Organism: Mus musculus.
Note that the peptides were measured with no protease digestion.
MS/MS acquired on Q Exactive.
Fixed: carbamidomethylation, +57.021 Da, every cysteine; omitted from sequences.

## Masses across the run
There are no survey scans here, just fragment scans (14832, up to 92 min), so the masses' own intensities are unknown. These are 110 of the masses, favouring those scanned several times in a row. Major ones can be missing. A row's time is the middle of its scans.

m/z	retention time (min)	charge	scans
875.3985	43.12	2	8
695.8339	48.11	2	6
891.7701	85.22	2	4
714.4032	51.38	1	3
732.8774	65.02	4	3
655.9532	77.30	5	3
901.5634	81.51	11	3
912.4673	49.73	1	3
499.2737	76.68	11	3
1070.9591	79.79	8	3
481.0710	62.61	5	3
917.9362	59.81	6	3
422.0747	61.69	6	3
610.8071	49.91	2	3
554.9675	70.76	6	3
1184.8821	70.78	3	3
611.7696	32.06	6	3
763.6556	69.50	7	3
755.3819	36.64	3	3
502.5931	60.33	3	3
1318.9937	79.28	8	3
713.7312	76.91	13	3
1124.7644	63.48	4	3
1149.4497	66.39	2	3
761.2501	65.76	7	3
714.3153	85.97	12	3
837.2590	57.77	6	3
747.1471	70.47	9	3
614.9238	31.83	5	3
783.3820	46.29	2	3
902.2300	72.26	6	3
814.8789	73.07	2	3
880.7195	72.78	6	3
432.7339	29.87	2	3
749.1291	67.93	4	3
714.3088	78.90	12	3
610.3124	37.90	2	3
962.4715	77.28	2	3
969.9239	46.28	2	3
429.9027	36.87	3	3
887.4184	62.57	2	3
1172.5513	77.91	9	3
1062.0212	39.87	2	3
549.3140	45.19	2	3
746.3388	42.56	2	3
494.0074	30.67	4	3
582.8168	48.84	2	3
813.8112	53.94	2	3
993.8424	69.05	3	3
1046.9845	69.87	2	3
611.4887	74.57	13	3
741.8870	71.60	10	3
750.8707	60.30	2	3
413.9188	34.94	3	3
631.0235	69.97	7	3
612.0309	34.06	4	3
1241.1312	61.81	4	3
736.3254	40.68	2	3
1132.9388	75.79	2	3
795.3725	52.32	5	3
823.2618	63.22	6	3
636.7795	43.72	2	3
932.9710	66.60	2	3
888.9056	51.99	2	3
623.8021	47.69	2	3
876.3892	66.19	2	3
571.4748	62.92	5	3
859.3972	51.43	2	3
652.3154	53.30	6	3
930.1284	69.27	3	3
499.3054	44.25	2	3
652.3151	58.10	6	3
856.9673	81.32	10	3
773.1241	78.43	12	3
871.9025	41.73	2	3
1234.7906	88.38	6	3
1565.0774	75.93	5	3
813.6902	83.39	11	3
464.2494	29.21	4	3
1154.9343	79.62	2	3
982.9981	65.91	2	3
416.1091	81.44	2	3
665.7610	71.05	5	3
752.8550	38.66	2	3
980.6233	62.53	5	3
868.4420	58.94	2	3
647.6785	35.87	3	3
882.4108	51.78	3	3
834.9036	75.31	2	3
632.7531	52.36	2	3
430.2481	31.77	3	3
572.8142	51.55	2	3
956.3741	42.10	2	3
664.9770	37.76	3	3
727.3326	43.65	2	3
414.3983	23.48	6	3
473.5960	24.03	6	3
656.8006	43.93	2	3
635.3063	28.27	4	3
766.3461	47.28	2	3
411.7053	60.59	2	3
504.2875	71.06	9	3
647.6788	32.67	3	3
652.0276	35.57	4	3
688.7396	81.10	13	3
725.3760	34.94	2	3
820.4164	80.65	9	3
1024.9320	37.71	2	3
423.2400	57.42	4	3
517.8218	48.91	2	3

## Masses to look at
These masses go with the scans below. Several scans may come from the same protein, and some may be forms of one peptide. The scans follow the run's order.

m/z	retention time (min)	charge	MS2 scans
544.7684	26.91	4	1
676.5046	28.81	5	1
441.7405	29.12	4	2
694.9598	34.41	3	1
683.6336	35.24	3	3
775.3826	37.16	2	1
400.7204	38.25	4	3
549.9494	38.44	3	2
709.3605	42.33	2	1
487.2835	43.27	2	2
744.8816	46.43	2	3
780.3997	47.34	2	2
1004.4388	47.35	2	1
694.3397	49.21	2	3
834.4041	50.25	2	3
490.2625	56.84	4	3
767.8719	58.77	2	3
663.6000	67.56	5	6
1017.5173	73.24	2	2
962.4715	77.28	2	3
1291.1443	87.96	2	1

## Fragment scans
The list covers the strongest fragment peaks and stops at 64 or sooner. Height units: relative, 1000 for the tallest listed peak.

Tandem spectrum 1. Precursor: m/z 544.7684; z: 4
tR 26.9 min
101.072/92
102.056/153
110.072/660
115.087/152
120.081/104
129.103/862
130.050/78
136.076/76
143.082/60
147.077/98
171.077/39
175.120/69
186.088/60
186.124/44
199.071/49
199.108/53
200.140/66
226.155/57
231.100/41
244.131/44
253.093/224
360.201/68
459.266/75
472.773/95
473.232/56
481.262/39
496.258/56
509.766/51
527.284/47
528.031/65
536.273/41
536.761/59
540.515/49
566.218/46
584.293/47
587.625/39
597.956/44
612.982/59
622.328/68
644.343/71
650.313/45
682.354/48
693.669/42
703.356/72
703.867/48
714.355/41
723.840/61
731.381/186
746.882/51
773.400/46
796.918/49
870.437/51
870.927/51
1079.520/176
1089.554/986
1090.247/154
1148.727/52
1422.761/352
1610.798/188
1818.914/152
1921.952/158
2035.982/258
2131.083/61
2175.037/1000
Rank 1: HDSPETSPIRSTHSGQVQGR
Match probability: 99%
From: Carboxylic ester hydrolase (Ces2g, E9PV38)
Matched peaks: 101.072: immonium Q; 102.056: immonium E; 110.072: immonium H; 175.120: y1; 253.093: b2; 360.201: y3; 459.266: y4; 540.515: parent-NH3(4+); 566.218: b5; 612.982: y17(3+); 644.343: y6; 703.356: y13-NH3(2+); 714.355: y7-NH3; 731.381: y7; 746.882: y14-NH3(2+); 796.918: y15-H2O(2+); 870.437: y16(2+); 1422.761: y13; 1818.914: y17-H2O

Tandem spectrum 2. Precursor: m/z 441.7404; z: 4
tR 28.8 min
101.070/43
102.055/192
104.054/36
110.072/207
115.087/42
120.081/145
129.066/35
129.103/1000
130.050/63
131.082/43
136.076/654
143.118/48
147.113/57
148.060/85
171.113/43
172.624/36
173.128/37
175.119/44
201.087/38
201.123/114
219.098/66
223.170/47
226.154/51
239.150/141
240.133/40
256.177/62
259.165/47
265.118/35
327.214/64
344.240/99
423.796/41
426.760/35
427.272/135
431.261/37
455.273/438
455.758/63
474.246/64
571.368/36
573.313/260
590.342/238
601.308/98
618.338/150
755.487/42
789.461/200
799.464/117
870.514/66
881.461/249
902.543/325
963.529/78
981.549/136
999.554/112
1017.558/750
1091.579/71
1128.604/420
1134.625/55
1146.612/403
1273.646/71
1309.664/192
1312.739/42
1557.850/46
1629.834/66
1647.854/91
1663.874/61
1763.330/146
Rank 1: VRAQYEDIARKSKAE
Match probability: 99%
From: Keratin, type II cytoskeletal 4 (Krt4, P07744) (or a close relative)
Matched peaks: 101.070: immonium Q; 102.055: immonium E; 120.081: b2-NH3(2+); 130.050: y1-H2O; 136.076: immonium Y; 148.060: y1; 201.087: y2-H2O; 219.098: y2; 239.150: b2-NH3; 256.177: b2; 327.214: b3; 455.273: b4; 590.342: a5; 601.308: b5-NH3; 618.338: b5; 789.461: y7; 902.543: y8; 999.554: y9-H2O; 1128.604: y10-H2O; 1146.612: y10; 1309.664: y11; 1647.854: y14-NH3

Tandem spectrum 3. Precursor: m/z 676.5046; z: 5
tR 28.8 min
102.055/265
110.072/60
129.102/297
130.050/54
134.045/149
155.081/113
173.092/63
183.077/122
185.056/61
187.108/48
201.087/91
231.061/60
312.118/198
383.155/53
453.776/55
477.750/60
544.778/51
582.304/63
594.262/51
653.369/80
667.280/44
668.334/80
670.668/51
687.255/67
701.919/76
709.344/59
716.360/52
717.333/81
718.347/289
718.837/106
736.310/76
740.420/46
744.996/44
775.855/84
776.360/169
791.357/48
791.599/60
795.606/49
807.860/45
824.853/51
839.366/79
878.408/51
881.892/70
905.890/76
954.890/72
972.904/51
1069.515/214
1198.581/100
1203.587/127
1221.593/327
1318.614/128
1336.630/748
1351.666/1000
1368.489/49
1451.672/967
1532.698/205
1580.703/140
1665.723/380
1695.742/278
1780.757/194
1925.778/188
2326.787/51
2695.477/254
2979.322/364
Rank 1: no peptide assigned

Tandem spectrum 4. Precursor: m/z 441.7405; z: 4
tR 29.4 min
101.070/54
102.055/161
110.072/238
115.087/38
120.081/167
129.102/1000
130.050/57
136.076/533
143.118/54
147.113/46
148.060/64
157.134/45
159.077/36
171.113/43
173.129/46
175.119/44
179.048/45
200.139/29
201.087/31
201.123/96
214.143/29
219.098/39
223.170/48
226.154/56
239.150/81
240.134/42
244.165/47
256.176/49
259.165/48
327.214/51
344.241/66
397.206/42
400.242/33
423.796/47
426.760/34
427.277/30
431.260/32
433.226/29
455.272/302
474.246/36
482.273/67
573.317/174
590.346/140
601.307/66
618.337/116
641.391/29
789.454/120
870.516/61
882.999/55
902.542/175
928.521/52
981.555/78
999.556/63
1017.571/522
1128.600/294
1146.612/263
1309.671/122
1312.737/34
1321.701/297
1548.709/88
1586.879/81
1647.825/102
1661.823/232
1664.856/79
Same precursor as scan 2. The peaks in common include scan 2's b4, b5, y1, y2, y7, y8, y10 and y11.
Rank 1: VRAQYEDIARKSKAE
Match probability: 99%
From: Keratin, type II cytoskeletal 4 (Krt4, P07744) (or a close relative)
Matched peaks: 101.070: immonium Q; 102.055: immonium E; 120.081: b2-NH3(2+); 130.050: y1-H2O; 136.076: immonium Y; 148.060: y1; 200.139: KA internal; 201.087: y2-H2O; 219.098: y2; 239.150: b2-NH3; 256.176: b2; 327.214: b3; 427.277: a4; 455.272: b4; 601.307: b5-NH3; 618.337: b5; 789.454: y7; 902.542: y8; 999.556: y9-H2O; 1017.571: y9; 1128.600: y10-H2O; 1146.612: y10; 1309.671: y11

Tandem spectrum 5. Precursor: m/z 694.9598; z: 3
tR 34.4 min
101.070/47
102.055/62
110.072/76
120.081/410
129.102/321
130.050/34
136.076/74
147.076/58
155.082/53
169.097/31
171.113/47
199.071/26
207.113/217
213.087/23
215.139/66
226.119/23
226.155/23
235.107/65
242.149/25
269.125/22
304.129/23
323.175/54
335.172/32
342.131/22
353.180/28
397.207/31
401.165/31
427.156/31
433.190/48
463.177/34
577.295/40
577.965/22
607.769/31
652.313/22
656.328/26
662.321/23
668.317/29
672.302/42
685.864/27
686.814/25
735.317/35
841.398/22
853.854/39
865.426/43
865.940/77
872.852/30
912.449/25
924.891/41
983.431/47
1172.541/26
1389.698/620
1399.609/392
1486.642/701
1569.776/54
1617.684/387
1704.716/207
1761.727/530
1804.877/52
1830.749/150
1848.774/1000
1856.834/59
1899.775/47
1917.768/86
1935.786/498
Rank 1: FSSGSMSGGAGRCSSGGFGSRS
Match probability: 90%
From: Keratin, type II cytoskeletal 4 (Krt4, P07744) (or a close relative)
Matched peaks: 120.081: immonium F; 207.113: a2; 235.107: b2; 304.129: b3-H2O; 607.769: y12(2+); 735.317: y16-NH3(2+); 872.852: y19-NH3(2+); 924.891: y20(2+); 1399.609: y15; 1486.642: y16; 1617.684: y17; 1704.716: y18; 1761.727: y19; 1830.749: y20-H2O; 1848.774: y20; 1935.786: y21

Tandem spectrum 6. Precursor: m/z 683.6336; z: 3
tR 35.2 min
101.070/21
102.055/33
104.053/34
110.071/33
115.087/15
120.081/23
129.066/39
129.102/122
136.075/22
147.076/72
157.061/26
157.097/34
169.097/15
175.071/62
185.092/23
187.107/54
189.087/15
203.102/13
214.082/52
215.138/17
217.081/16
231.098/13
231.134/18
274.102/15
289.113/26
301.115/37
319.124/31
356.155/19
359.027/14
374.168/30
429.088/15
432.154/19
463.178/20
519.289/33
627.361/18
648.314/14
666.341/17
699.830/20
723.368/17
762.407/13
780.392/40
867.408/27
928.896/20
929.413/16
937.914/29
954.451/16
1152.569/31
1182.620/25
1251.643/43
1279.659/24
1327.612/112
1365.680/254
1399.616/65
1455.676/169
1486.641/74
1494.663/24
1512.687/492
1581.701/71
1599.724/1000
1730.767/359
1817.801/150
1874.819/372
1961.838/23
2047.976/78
Rank 1: SSGSMSGGAGRCSSGGFGSRSL
Match probability: 99%
From: Keratin, type II cytoskeletal 4 (Krt4, P07744) (or a close relative)
Matched peaks: 101.070: GA-CO internal; 104.053: immonium M; 120.081: immonium F; 129.066: GA internal; 147.076: a2; 157.061: b2-H2O; 175.071: b2; 214.082: b3-H2O; 289.113: SSGG internal; 301.115: b4-H2O; 319.124: b4; 432.154: b5-H2O; 519.289: y5; 699.830: y14(2+); 723.368: y7; 780.392: y8; 928.896: y20-H2O(2+); 929.413: y20-NH3(2+); 937.914: y20(2+); 954.451: y10; 1327.612: y13; 1455.676: y15; 1494.663: y16-H2O; 1512.687: y16; 1581.701: y17-H2O; 1599.724: y17; 1730.767: y18; 1817.801: y19; 1874.819: y20; 1961.838: y21

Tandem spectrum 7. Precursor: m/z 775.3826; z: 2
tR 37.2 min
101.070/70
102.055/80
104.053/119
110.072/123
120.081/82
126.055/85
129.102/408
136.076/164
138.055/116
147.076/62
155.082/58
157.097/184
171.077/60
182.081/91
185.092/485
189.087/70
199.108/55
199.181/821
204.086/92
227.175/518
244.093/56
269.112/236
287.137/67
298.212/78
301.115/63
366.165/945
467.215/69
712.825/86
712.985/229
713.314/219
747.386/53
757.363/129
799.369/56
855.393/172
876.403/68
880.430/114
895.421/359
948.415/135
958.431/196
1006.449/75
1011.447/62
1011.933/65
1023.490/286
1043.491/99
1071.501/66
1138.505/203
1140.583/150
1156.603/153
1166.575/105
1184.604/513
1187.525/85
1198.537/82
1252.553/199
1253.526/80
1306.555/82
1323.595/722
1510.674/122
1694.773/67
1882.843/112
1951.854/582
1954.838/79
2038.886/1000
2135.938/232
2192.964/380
Rank 1: IIANDQGNRTTPSY
Match probability: 99%
From: Heat shock cognate 71 kDa protein (Hspa8, P63017) (or a close relative)
Matched peaks: 101.070: immonium Q; 136.076: immonium Y; 157.097: PS-CO internal; 182.081: y1; 185.092: PS internal; 199.108: TP internal; 199.181: a2; 227.175: b2; 244.093: DQ internal; 269.112: y2; 298.212: b3; 301.115: AND internal; 366.165: y3; 467.215: y4; 895.421: y8; 1006.449: y9-NH3; 1023.490: y9; 1138.505: y10; 1156.603: a11; 1166.575: b11-H2O; 1184.604: b11; 1252.553: y11; 1306.555: y12-NH3; 1323.595: y12

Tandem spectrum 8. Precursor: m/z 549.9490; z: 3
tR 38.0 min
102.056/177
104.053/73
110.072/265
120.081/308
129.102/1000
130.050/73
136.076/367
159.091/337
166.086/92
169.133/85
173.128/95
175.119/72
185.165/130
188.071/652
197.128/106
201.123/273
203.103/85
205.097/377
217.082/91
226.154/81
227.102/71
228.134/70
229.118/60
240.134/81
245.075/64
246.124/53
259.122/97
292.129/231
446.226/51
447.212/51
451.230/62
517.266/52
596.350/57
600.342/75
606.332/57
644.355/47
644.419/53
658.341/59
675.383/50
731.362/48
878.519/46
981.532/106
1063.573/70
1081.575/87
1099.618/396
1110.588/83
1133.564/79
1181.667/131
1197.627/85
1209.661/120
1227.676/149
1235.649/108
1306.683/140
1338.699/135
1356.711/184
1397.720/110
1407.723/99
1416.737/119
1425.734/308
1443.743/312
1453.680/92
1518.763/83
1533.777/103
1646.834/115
Rank 1: EDIARKSKAEVESW
Match probability: 90%
From: Keratin, type II cytoskeletal 4 (Krt4, P07744) (or a close relative)
Matched peaks: 102.056: a1; 159.091: immonium W; 205.097: y1; 217.082: a2; 245.075: b2; 292.129: y2; 1110.588: b10-H2O; 1209.661: b11-H2O; 1227.676: b11; 1338.699: b12-H2O; 1356.711: b12; 1425.734: b13-H2O; 1443.743: b13

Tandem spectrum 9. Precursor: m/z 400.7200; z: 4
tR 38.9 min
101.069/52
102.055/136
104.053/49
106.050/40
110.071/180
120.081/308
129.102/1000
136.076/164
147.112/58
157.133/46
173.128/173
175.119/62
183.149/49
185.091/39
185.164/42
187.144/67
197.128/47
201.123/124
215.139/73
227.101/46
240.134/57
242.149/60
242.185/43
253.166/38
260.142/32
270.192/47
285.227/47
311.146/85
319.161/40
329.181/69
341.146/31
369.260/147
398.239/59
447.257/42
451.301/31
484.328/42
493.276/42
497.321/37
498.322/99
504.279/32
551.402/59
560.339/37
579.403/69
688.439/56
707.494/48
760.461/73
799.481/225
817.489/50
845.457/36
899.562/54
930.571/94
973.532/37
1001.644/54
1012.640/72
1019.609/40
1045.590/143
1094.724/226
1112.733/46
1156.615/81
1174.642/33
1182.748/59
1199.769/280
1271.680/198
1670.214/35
Rank 1: IQSPEDLEKLKKDG
Match probability: 99%
From: Glutathione S-transferase A1 (Gsta1, P13745) (or a close relative)
Matched peaks: 102.055: immonium E; 242.149: b2; 319.161: y3; 329.181: b3; 447.257: y4; 560.339: y5; 688.439: y6; 799.481: y7-H2O; 817.489: y7; 930.571: y8; 1045.590: y9; 1156.615: y10-H2O; 1174.642: y10; 1271.680: y11

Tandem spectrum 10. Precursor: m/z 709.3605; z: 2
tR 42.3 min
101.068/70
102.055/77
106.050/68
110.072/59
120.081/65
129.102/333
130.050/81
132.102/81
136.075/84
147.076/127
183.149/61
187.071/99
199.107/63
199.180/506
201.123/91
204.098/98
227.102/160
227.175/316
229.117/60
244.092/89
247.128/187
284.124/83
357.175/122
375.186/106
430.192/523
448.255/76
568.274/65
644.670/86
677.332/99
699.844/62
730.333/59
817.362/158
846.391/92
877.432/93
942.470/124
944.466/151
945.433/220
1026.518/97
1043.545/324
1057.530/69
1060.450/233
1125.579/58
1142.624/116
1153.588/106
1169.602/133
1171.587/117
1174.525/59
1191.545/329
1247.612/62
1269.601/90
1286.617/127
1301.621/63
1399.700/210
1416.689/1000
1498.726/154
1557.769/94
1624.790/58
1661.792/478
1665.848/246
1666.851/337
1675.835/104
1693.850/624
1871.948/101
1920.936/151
Rank 1: ILSGDKSENVQDL
Match probability: 90%
From: Heat shock cognate 71 kDa protein (Hspa8, P63017)
Matched peaks: 102.055: immonium E; 132.102: y1; 199.180: a2; 227.175: b2; 229.117: y2-H2O; 247.128: y2; 357.175: y3-H2O; 375.186: y3; 430.192: SENV internal; 944.466: b9; 1153.588: b11-H2O; 1171.587: b11; 1174.525: y11-NH3; 1191.545: y11; 1269.601: b12-NH3; 1286.617: b12

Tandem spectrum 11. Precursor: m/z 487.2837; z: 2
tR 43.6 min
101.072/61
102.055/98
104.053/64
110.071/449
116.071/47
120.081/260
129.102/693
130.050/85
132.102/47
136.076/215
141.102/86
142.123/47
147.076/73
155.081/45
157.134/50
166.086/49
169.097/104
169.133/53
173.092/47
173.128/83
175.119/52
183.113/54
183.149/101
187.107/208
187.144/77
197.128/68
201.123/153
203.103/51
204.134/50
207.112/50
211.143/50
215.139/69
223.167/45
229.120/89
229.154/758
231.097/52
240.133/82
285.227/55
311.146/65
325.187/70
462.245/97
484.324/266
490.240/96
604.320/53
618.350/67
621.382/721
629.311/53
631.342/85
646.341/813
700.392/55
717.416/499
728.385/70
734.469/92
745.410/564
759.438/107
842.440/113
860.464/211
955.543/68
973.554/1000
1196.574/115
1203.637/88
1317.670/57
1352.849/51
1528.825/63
Rank 1: (pyro)-QGALHRVPL
Match probability: 95%
From: Cathepsin E (Ctse, P70269)
Matched peaks: 101.072: immonium Q; 110.071: immonium H; 132.102: y1; 211.143: y2-H2O; 229.154: y2; 462.245: a5; 484.324: y4; 490.240: b5; 618.350: a6; 621.382: y5; 629.311: b6-NH3; 646.341: b6; 717.416: a7; 728.385: b7-NH3; 734.469: y6; 745.410: b7; 973.554: parent

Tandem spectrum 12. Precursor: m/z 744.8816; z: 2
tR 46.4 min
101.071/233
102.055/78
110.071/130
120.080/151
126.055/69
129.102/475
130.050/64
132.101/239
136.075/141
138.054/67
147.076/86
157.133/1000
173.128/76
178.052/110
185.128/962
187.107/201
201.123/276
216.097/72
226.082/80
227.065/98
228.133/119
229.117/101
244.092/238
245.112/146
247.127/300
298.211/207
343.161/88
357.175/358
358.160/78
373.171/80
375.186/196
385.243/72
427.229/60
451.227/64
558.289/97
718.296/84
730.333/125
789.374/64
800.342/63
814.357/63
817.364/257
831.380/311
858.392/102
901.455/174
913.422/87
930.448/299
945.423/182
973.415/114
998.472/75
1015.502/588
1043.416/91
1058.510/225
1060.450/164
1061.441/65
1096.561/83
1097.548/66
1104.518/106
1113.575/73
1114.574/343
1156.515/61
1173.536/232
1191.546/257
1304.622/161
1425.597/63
Compared with scan 10, this peptide measures about 71.04 Da heavier. Recurring here: that scan's y1, y2, y3 and y11. Moved by the same mass: that scan's b2 to 298.211 (b3 here), b9 to 1015.502 (b10 here).
Rank 1: AILSGDKSENVQDL
Match probability: 99%
From: Heat shock cognate 71 kDa protein (Hspa8, P63017)
Matched peaks: 101.071: immonium Q; 102.055: immonium E; 132.101: y1; 157.133: a2; 173.128: LS-CO internal; 185.128: b2; 201.123: LS internal; 216.097: EN-CO internal; 226.082: EN-H2O internal; 228.133: VQ internal; 229.117: y2-H2O; 244.092: EN internal; 247.127: y2; 298.211: b3; 343.161: ENV internal; 357.175: y3-H2O; 358.160: y3-NH3; 373.171: LSGD internal; 375.186: y3; 385.243: b4; 901.455: b9; 998.472: b10-NH3; 1015.502: b10; 1096.561: b11-H2O; 1097.548: b11-NH3; 1104.518: y10; 1114.574: b11; 1173.536: y11-H2O; 1191.546: y11; 1304.622: y12

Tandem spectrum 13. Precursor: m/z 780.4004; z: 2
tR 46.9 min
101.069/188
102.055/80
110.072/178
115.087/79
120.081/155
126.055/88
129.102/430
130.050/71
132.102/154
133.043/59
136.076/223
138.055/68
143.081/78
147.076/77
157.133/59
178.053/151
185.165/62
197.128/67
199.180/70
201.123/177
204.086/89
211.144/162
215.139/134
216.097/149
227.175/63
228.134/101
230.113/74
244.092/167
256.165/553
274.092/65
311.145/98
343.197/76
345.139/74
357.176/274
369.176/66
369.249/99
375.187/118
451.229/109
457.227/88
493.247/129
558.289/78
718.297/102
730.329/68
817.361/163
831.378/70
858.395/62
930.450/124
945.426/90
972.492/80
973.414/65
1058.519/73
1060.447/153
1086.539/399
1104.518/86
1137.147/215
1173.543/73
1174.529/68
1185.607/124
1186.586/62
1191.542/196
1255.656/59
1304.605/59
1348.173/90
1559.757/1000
Against scan 12, this peptide measures about 71.04 Da heavier. The peaks in common include that scan's y1, y3, y10 and y11. Shifted by that mass: that scan's b2 to 256.165 (b3 here), b3 to 369.249 (b4 here), b9 to 972.492 (b10 here), b10 to 1086.539 (b11 here), b11 to 1185.607 (b12 here).
Rank 1: AAILSGDKSENVQDL
Match probability: 99%
From: Heat shock cognate 71 kDa protein (Hspa8, P63017)
Matched peaks: 102.055: immonium E; 115.087: a2; 132.102: y1; 143.081: b2; 256.165: b3; 357.176: y3-H2O; 369.249: b4; 375.187: y3; 457.227: y4-NH3; 972.492: b10; 1086.539: b11; 1104.518: y10; 1173.543: y11-H2O; 1174.529: y11-NH3; 1185.607: b12; 1191.542: y11

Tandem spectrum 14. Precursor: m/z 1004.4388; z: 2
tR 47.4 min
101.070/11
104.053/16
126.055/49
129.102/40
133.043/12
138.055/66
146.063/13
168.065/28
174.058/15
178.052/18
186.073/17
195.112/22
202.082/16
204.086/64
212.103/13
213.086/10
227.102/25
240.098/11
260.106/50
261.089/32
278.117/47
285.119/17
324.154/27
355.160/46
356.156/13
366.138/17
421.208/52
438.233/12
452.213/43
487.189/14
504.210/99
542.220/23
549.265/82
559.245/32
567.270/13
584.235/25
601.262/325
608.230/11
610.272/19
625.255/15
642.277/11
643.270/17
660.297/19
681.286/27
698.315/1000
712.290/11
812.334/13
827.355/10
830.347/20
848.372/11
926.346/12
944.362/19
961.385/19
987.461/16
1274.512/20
Rank 1: NSTANATSTMTTEPPPEQM
Match probability: 99%
From: Tumor protein D52 (Tpd52, Q62393)
Matched peaks: 101.070: immonium Q; 104.053: immonium M; 195.112: PP internal; 202.082: b2; 227.102: EP internal; 260.106: y2-H2O; 261.089: y2-NH3; 278.117: y2; 285.119: b3-H2O; 324.154: EPP internal; 355.160: PEQ internal; 356.156: b4-H2O; 421.208: EPPP internal; 452.213: PPEQ internal; 487.189: y4-NH3; 504.210: y4; 542.220: b6-NH3; 549.265: PPPEQ internal; 559.245: b6; 584.235: y5-NH3; 601.262: y5; 642.277: b7-H2O; 643.270: b7-NH3; 660.297: b7; 681.286: y6-NH3; 698.315: y6; 827.355: y7; 848.372: b9

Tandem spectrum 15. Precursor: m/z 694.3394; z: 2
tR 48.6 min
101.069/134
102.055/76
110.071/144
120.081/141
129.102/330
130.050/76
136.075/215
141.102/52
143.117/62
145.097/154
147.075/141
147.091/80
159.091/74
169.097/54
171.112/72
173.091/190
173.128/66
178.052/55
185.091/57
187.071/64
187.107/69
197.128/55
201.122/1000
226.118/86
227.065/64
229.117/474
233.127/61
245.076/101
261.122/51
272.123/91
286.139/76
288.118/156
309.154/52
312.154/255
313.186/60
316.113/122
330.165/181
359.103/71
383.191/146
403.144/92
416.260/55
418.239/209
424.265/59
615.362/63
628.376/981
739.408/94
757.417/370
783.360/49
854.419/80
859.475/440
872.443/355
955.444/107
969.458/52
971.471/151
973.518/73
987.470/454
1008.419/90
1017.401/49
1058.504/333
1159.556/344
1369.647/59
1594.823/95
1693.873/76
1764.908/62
Rank 1: DITADDEPLGRVS
Match probability: 99%
From: Peptidyl-prolyl cis-trans isomerase A (Ppia, P17742)
Matched peaks: 102.055: immonium E; 143.117: LG-CO internal; 145.097: TA-CO internal; 171.112: LG internal; 173.091: TA internal; 187.071: AD internal; 187.107: y2-H2O; 201.122: a2; 227.065: DE-H2O internal; 229.117: b2; 245.076: DE internal; 288.118: TAD internal; 312.154: b3-H2O; 330.165: b3; 383.191: b4-H2O; 403.144: TADD internal; 418.239: y4; 424.265: PLGR internal; 628.376: y6; 739.408: y7-H2O; 757.417: y7; 872.443: y8; 969.458: y9-H2O; 987.470: y9; 1058.504: y10; 1159.556: y11

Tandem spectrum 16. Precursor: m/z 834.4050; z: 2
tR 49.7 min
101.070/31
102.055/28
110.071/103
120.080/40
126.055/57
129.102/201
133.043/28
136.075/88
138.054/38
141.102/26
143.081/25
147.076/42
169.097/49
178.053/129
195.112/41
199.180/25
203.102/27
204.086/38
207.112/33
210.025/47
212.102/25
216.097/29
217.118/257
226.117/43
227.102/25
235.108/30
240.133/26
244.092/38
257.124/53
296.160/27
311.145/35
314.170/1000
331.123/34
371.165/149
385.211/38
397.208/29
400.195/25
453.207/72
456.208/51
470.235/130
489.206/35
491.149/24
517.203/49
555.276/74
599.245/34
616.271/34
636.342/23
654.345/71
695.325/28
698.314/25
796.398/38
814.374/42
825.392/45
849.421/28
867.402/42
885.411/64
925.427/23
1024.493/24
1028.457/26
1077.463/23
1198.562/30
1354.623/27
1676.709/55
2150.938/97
Rank 1: NAANVPAGTEVVCAPPT
Match probability: 99%
From: Triosephosphate isomerase (Tpi1, P17751)
Matched peaks: 102.055: y1-H2O; 133.043: immonium C(cam); 141.102: PA-CO internal; 143.081: AA internal; 169.097: PA internal; 195.112: PP internal; 217.118: y2; 226.117: PAG internal; 257.124: b3; 296.160: y3-H2O; 314.170: y3; 371.165: b4; 385.211: y4; 453.207: b5-NH3; 456.208: PAGTE internal; 470.235: b5; 555.276: PAGTEV internal; 796.398: b9; 825.392: parent-H2O(2+); 925.427: b10; 1024.493: b11; 1198.562: y12; 1354.623: b14

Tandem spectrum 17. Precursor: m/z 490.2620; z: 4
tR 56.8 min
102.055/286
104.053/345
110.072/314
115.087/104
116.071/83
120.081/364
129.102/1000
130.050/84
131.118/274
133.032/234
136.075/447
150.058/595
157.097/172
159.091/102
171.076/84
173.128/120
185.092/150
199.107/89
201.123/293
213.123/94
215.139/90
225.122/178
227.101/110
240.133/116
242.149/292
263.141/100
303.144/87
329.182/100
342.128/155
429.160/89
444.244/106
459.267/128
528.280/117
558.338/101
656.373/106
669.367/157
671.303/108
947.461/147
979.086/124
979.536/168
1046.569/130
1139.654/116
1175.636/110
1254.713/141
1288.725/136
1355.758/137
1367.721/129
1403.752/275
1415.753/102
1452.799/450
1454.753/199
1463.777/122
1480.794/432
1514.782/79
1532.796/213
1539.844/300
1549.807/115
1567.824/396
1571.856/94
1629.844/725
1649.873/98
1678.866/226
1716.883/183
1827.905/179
Against scan 9, the neutral mass is about 358.17 Da heavier. Recurring here: scan 9's b2 and b3. Shifted by that mass: scan 9's y7 to 1175.636 (y10 here), y8 to 1288.725 (y11 here), y9 to 1403.752 (y12 here), y10 to 1532.796 (y13 here), y11 to 1629.844 (y14 here).
Rank 1: IQSPEDLEKLKKDGNLM
Match probability: 99%
From: Glutathione S-transferase A1 (Gsta1, P13745) (or a close relative)
Matched peaks: 102.055: immonium E; 104.053: immonium M; 150.058: y1; 225.122: b2-NH3; 242.149: b2; 263.141: y2; 329.182: b3; 342.128: PED internal; 429.160: SPED internal; 1175.636: y10; 1288.725: y11; 1403.752: y12; 1514.782: y13-H2O; 1532.796: y13; 1629.844: y14; 1678.866: b15-NH3; 1716.883: y15; 1827.905: y16-NH3

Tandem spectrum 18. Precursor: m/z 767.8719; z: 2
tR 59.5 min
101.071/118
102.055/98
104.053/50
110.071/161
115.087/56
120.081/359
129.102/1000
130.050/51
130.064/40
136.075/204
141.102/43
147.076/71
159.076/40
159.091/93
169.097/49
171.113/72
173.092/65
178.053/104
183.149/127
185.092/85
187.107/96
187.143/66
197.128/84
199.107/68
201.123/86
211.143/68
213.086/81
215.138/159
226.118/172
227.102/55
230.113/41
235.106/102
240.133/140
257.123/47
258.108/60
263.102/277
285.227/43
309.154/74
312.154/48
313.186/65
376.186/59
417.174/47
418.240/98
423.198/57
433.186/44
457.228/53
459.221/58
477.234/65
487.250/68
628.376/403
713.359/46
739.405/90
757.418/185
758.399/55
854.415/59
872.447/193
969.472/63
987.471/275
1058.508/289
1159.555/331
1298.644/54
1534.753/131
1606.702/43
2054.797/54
Compared with scan 15, the neutral mass is about 147.07 Da heavier. Shared peaks include scan 15's y4, y6, y7, y8, y9, y10 and y11. Moved by the same mass: that scan's b2 to 376.186 (b3 here), b3 to 477.234 (b4 here).
Rank 1: FDITADDEPLGRVS
Match probability: 99%
From: Peptidyl-prolyl cis-trans isomerase A (Ppia, P17742)
Matched peaks: 102.055: immonium E; 120.081: immonium F; 187.107: y2-H2O; 235.106: a2; 263.102: b2; 376.186: b3; 418.240: y4; 459.221: b4-H2O; 477.234: b4; 628.376: y6; 739.405: y7-H2O; 757.418: y7; 872.447: y8; 987.471: y9; 1058.508: y10; 1159.555: y11

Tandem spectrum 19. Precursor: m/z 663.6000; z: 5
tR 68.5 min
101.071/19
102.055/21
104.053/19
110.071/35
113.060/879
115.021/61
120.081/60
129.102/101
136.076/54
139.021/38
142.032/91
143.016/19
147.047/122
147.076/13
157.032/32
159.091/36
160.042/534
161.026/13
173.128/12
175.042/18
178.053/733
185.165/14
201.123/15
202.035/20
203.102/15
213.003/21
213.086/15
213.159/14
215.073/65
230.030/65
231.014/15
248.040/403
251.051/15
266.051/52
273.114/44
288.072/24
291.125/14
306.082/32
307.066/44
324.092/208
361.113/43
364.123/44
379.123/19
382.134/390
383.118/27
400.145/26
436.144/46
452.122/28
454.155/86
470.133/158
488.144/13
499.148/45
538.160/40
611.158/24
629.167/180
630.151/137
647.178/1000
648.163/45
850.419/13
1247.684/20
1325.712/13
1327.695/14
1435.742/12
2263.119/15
Rank 1: unknown

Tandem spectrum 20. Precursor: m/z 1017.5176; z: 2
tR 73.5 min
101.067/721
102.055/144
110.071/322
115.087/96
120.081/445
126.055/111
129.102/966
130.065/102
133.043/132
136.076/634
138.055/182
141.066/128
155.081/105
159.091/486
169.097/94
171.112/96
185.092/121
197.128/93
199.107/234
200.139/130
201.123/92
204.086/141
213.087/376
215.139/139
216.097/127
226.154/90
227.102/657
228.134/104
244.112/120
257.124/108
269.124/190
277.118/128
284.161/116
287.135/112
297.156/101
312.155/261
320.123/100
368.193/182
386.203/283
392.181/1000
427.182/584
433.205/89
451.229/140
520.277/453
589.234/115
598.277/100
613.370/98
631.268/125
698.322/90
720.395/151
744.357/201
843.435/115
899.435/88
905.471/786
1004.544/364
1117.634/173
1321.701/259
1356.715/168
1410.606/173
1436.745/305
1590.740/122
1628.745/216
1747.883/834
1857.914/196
Rank 1: ASQPDVDGFLVGGASLKPEF
Match probability: 90%
From: Triosephosphate isomerase (Tpi1, P17751)
Matched peaks: 102.055: immonium E; 120.081: immonium F; 141.066: b2-H2O; 216.097: GAS internal; 269.124: b3-H2O; 277.118: y2-H2O; 287.135: b3; 312.155: PDV internal; 320.123: DGF internal; 392.181: y3; 427.182: PDVD internal; 433.205: DGFL internal; 520.277: y4; 598.277: b6; 631.268: PDVDGF internal; 720.395: y6; 905.471: y9; 1004.544: y10; 1117.634: y11; 1321.701: y13; 1436.745: y14; 1747.883: y17; 1857.914: y18-H2O

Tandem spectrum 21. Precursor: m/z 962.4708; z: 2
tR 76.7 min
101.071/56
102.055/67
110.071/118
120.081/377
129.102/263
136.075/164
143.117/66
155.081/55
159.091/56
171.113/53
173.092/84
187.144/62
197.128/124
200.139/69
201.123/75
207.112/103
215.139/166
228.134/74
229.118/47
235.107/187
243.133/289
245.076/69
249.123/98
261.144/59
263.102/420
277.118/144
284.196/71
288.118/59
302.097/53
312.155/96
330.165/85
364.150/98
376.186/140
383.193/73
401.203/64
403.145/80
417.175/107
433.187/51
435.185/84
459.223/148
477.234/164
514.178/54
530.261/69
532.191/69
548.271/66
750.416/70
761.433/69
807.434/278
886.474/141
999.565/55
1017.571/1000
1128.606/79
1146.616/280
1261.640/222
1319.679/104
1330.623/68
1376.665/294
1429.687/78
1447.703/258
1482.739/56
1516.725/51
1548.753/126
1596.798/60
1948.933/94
Against scan 18, this peptide measures about 389.20 Da heavier. The peaks in common include that scan's b2, b3 and b4. Moved by the same mass: that scan's y4 to 807.434 (y7 here), y6 to 1017.571 (y9 here), y7 to 1146.616 (y10 here), y8 to 1261.640 (y11 here), y9 to 1376.665 (y12 here).
Rank 1: FDITADDEPLGRVSFEL
Match probability: 99%
From: Peptidyl-prolyl cis-trans isomerase A (Ppia, P17742)
Matched peaks: 102.055: immonium E; 120.081: immonium F; 143.117: LG-CO internal; 155.081: TA-H2O internal; 171.113: LG internal; 173.092: TA internal; 187.144: IT-CO internal; 197.128: IT-H2O internal; 201.123: DI-CO internal; 215.139: IT internal; 229.118: DI internal; 235.107: a2; 243.133: y2-H2O; 245.076: DE internal; 249.123: FE-CO internal; 261.144: y2; 263.102: b2; 277.118: FE internal; 288.118: TAD internal; 302.097: ADD internal; 312.155: DIT-H2O internal; 330.165: DIT internal; 364.150: SFE internal; 376.186: b3; 401.203: DITA internal; 403.145: TADD internal; 459.223: b4-H2O; 477.234: b4; 530.261: b5-H2O; 548.271: b5; 750.416: y6; 807.434: y7; 999.565: y9-H2O; 1017.571: y9; 1128.606: y10-H2O; 1146.616: y10; 1261.640: y11; 1330.623: b12; 1376.665: y12; 1429.687: b13; 1447.703: y13; 1516.725: b14; 1548.753: y14

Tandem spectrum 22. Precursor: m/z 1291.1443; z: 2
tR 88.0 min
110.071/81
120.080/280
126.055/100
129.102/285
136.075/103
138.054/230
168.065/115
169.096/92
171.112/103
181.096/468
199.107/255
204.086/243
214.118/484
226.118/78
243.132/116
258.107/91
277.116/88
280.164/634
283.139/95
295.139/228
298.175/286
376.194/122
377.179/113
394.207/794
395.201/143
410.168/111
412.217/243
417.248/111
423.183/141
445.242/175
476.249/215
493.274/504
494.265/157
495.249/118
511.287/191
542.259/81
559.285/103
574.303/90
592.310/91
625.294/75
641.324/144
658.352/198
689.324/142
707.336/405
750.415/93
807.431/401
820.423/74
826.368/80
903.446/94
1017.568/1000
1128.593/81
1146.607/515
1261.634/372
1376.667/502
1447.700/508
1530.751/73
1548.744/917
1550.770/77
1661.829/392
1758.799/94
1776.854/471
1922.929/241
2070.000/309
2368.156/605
Relative to scan 21, the neutral mass is about 657.35 Da heavier. The peaks in common include scan 21's y6, y7, y9, y10, y11, y12, y13 and y14.
Rank 1: VNPTVFFDITADDEPLGRVSFEL
Match probability: 99%
From: Peptidyl-prolyl cis-trans isomerase A (Ppia, P17742)
Matched peaks: 120.080: immonium F; 171.112: LG internal; 181.096: PT-H2O internal; 199.107: PT internal; 214.118: b2; 243.132: y2-H2O; 277.116: FE internal; 280.164: PTV-H2O internal; 298.175: PTV internal; 394.207: b4-H2O; 410.168: FFD internal; 412.217: b4; 445.242: PTVF internal; 493.274: b5-H2O; 511.287: b5; 592.310: PTVFF internal; 641.324: b6-NH3; 658.352: b6; 707.336: PTVFFD internal; 750.415: y6; 807.431: y7; 1017.568: y9; 1128.593: y10-H2O; 1146.607: y10; 1261.634: y11; 1376.667: y12; 1447.700: y13; 1548.744: y14; 1661.829: y15; 1776.854: y16; 2070.000: b19-NH3; 2368.156: y21

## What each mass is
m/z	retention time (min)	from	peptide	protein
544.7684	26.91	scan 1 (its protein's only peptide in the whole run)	HDSPETSPIRSTHSGQVQGR	Ces2g (rests on one peptide)
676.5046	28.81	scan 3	unknown	-
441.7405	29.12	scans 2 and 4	VRAQYEDIARKSKAE	Krt4 (or a close relative)
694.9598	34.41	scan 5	FSSGSMSGGAGRCSSGGFGSRS	Krt4 (or a close relative)
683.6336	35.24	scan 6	SSGSMSGGAGRCSSGGFGSRSL	Krt4 (or a close relative)
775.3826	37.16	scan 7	IIANDQGNRTTPSY	Hspa8 (or a close relative)
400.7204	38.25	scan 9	IQSPEDLEKLKKDG	Gsta1 (or a close relative)
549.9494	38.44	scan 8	EDIARKSKAEVESW	Krt4 (or a close relative)
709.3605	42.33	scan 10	ILSGDKSENVQDL	Hspa8
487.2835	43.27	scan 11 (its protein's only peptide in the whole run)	(pyro)-QGALHRVPL	Ctse (rests on one peptide)
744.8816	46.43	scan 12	AILSGDKSENVQDL	Hspa8
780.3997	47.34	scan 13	AAILSGDKSENVQDL	Hspa8
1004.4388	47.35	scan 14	NSTANATSTMTTEPPPEQM	Tpd52
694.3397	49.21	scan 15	DITADDEPLGRVS	Ppia
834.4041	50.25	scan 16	NAANVPAGTEVVCAPPT	Tpi1
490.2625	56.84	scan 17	IQSPEDLEKLKKDGNLM	Gsta1 (or a close relative)
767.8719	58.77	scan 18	FDITADDEPLGRVS	Ppia
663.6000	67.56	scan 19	unknown	-
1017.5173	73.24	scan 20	ASQPDVDGFLVGGASLKPEF	Tpi1
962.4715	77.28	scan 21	FDITADDEPLGRVSFEL	Ppia
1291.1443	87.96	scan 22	VNPTVFFDITADDEPLGRVSFEL	Ppia

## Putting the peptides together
- Scans 2, 4, 5, 6 and 8: 4 peptides of Keratin, type II cytoskeletal 4 (Krt4, P07744). These scans cover residues 30-52 and 320-338 of its 525 residues.
- Scans 7, 10, 12 and 13: 4 peptides of Heat shock cognate 71 kDa protein (Hspa8, P63017). These scans cover residues 28-41 and 377-391 of its 646 residues. 1 of the peptides could also come from a close relative.
- Scans 9 and 17: 2 peptides of Glutathione S-transferase A1 (Gsta1, P13745). These scans cover residues 35-51 of its 223 residues. Each could also come from a close relative.
- Scans 15, 18, 21 and 22: 4 peptides of Peptidyl-prolyl cis-trans isomerase A (Ppia, P17742). These scans cover residues 2-24 of its 164 residues.
- Scans 16 and 20: 2 peptides of Triosephosphate isomerase (Tpi1, P17751). These scans cover residues 30-46 and 222-241 of its 249 residues.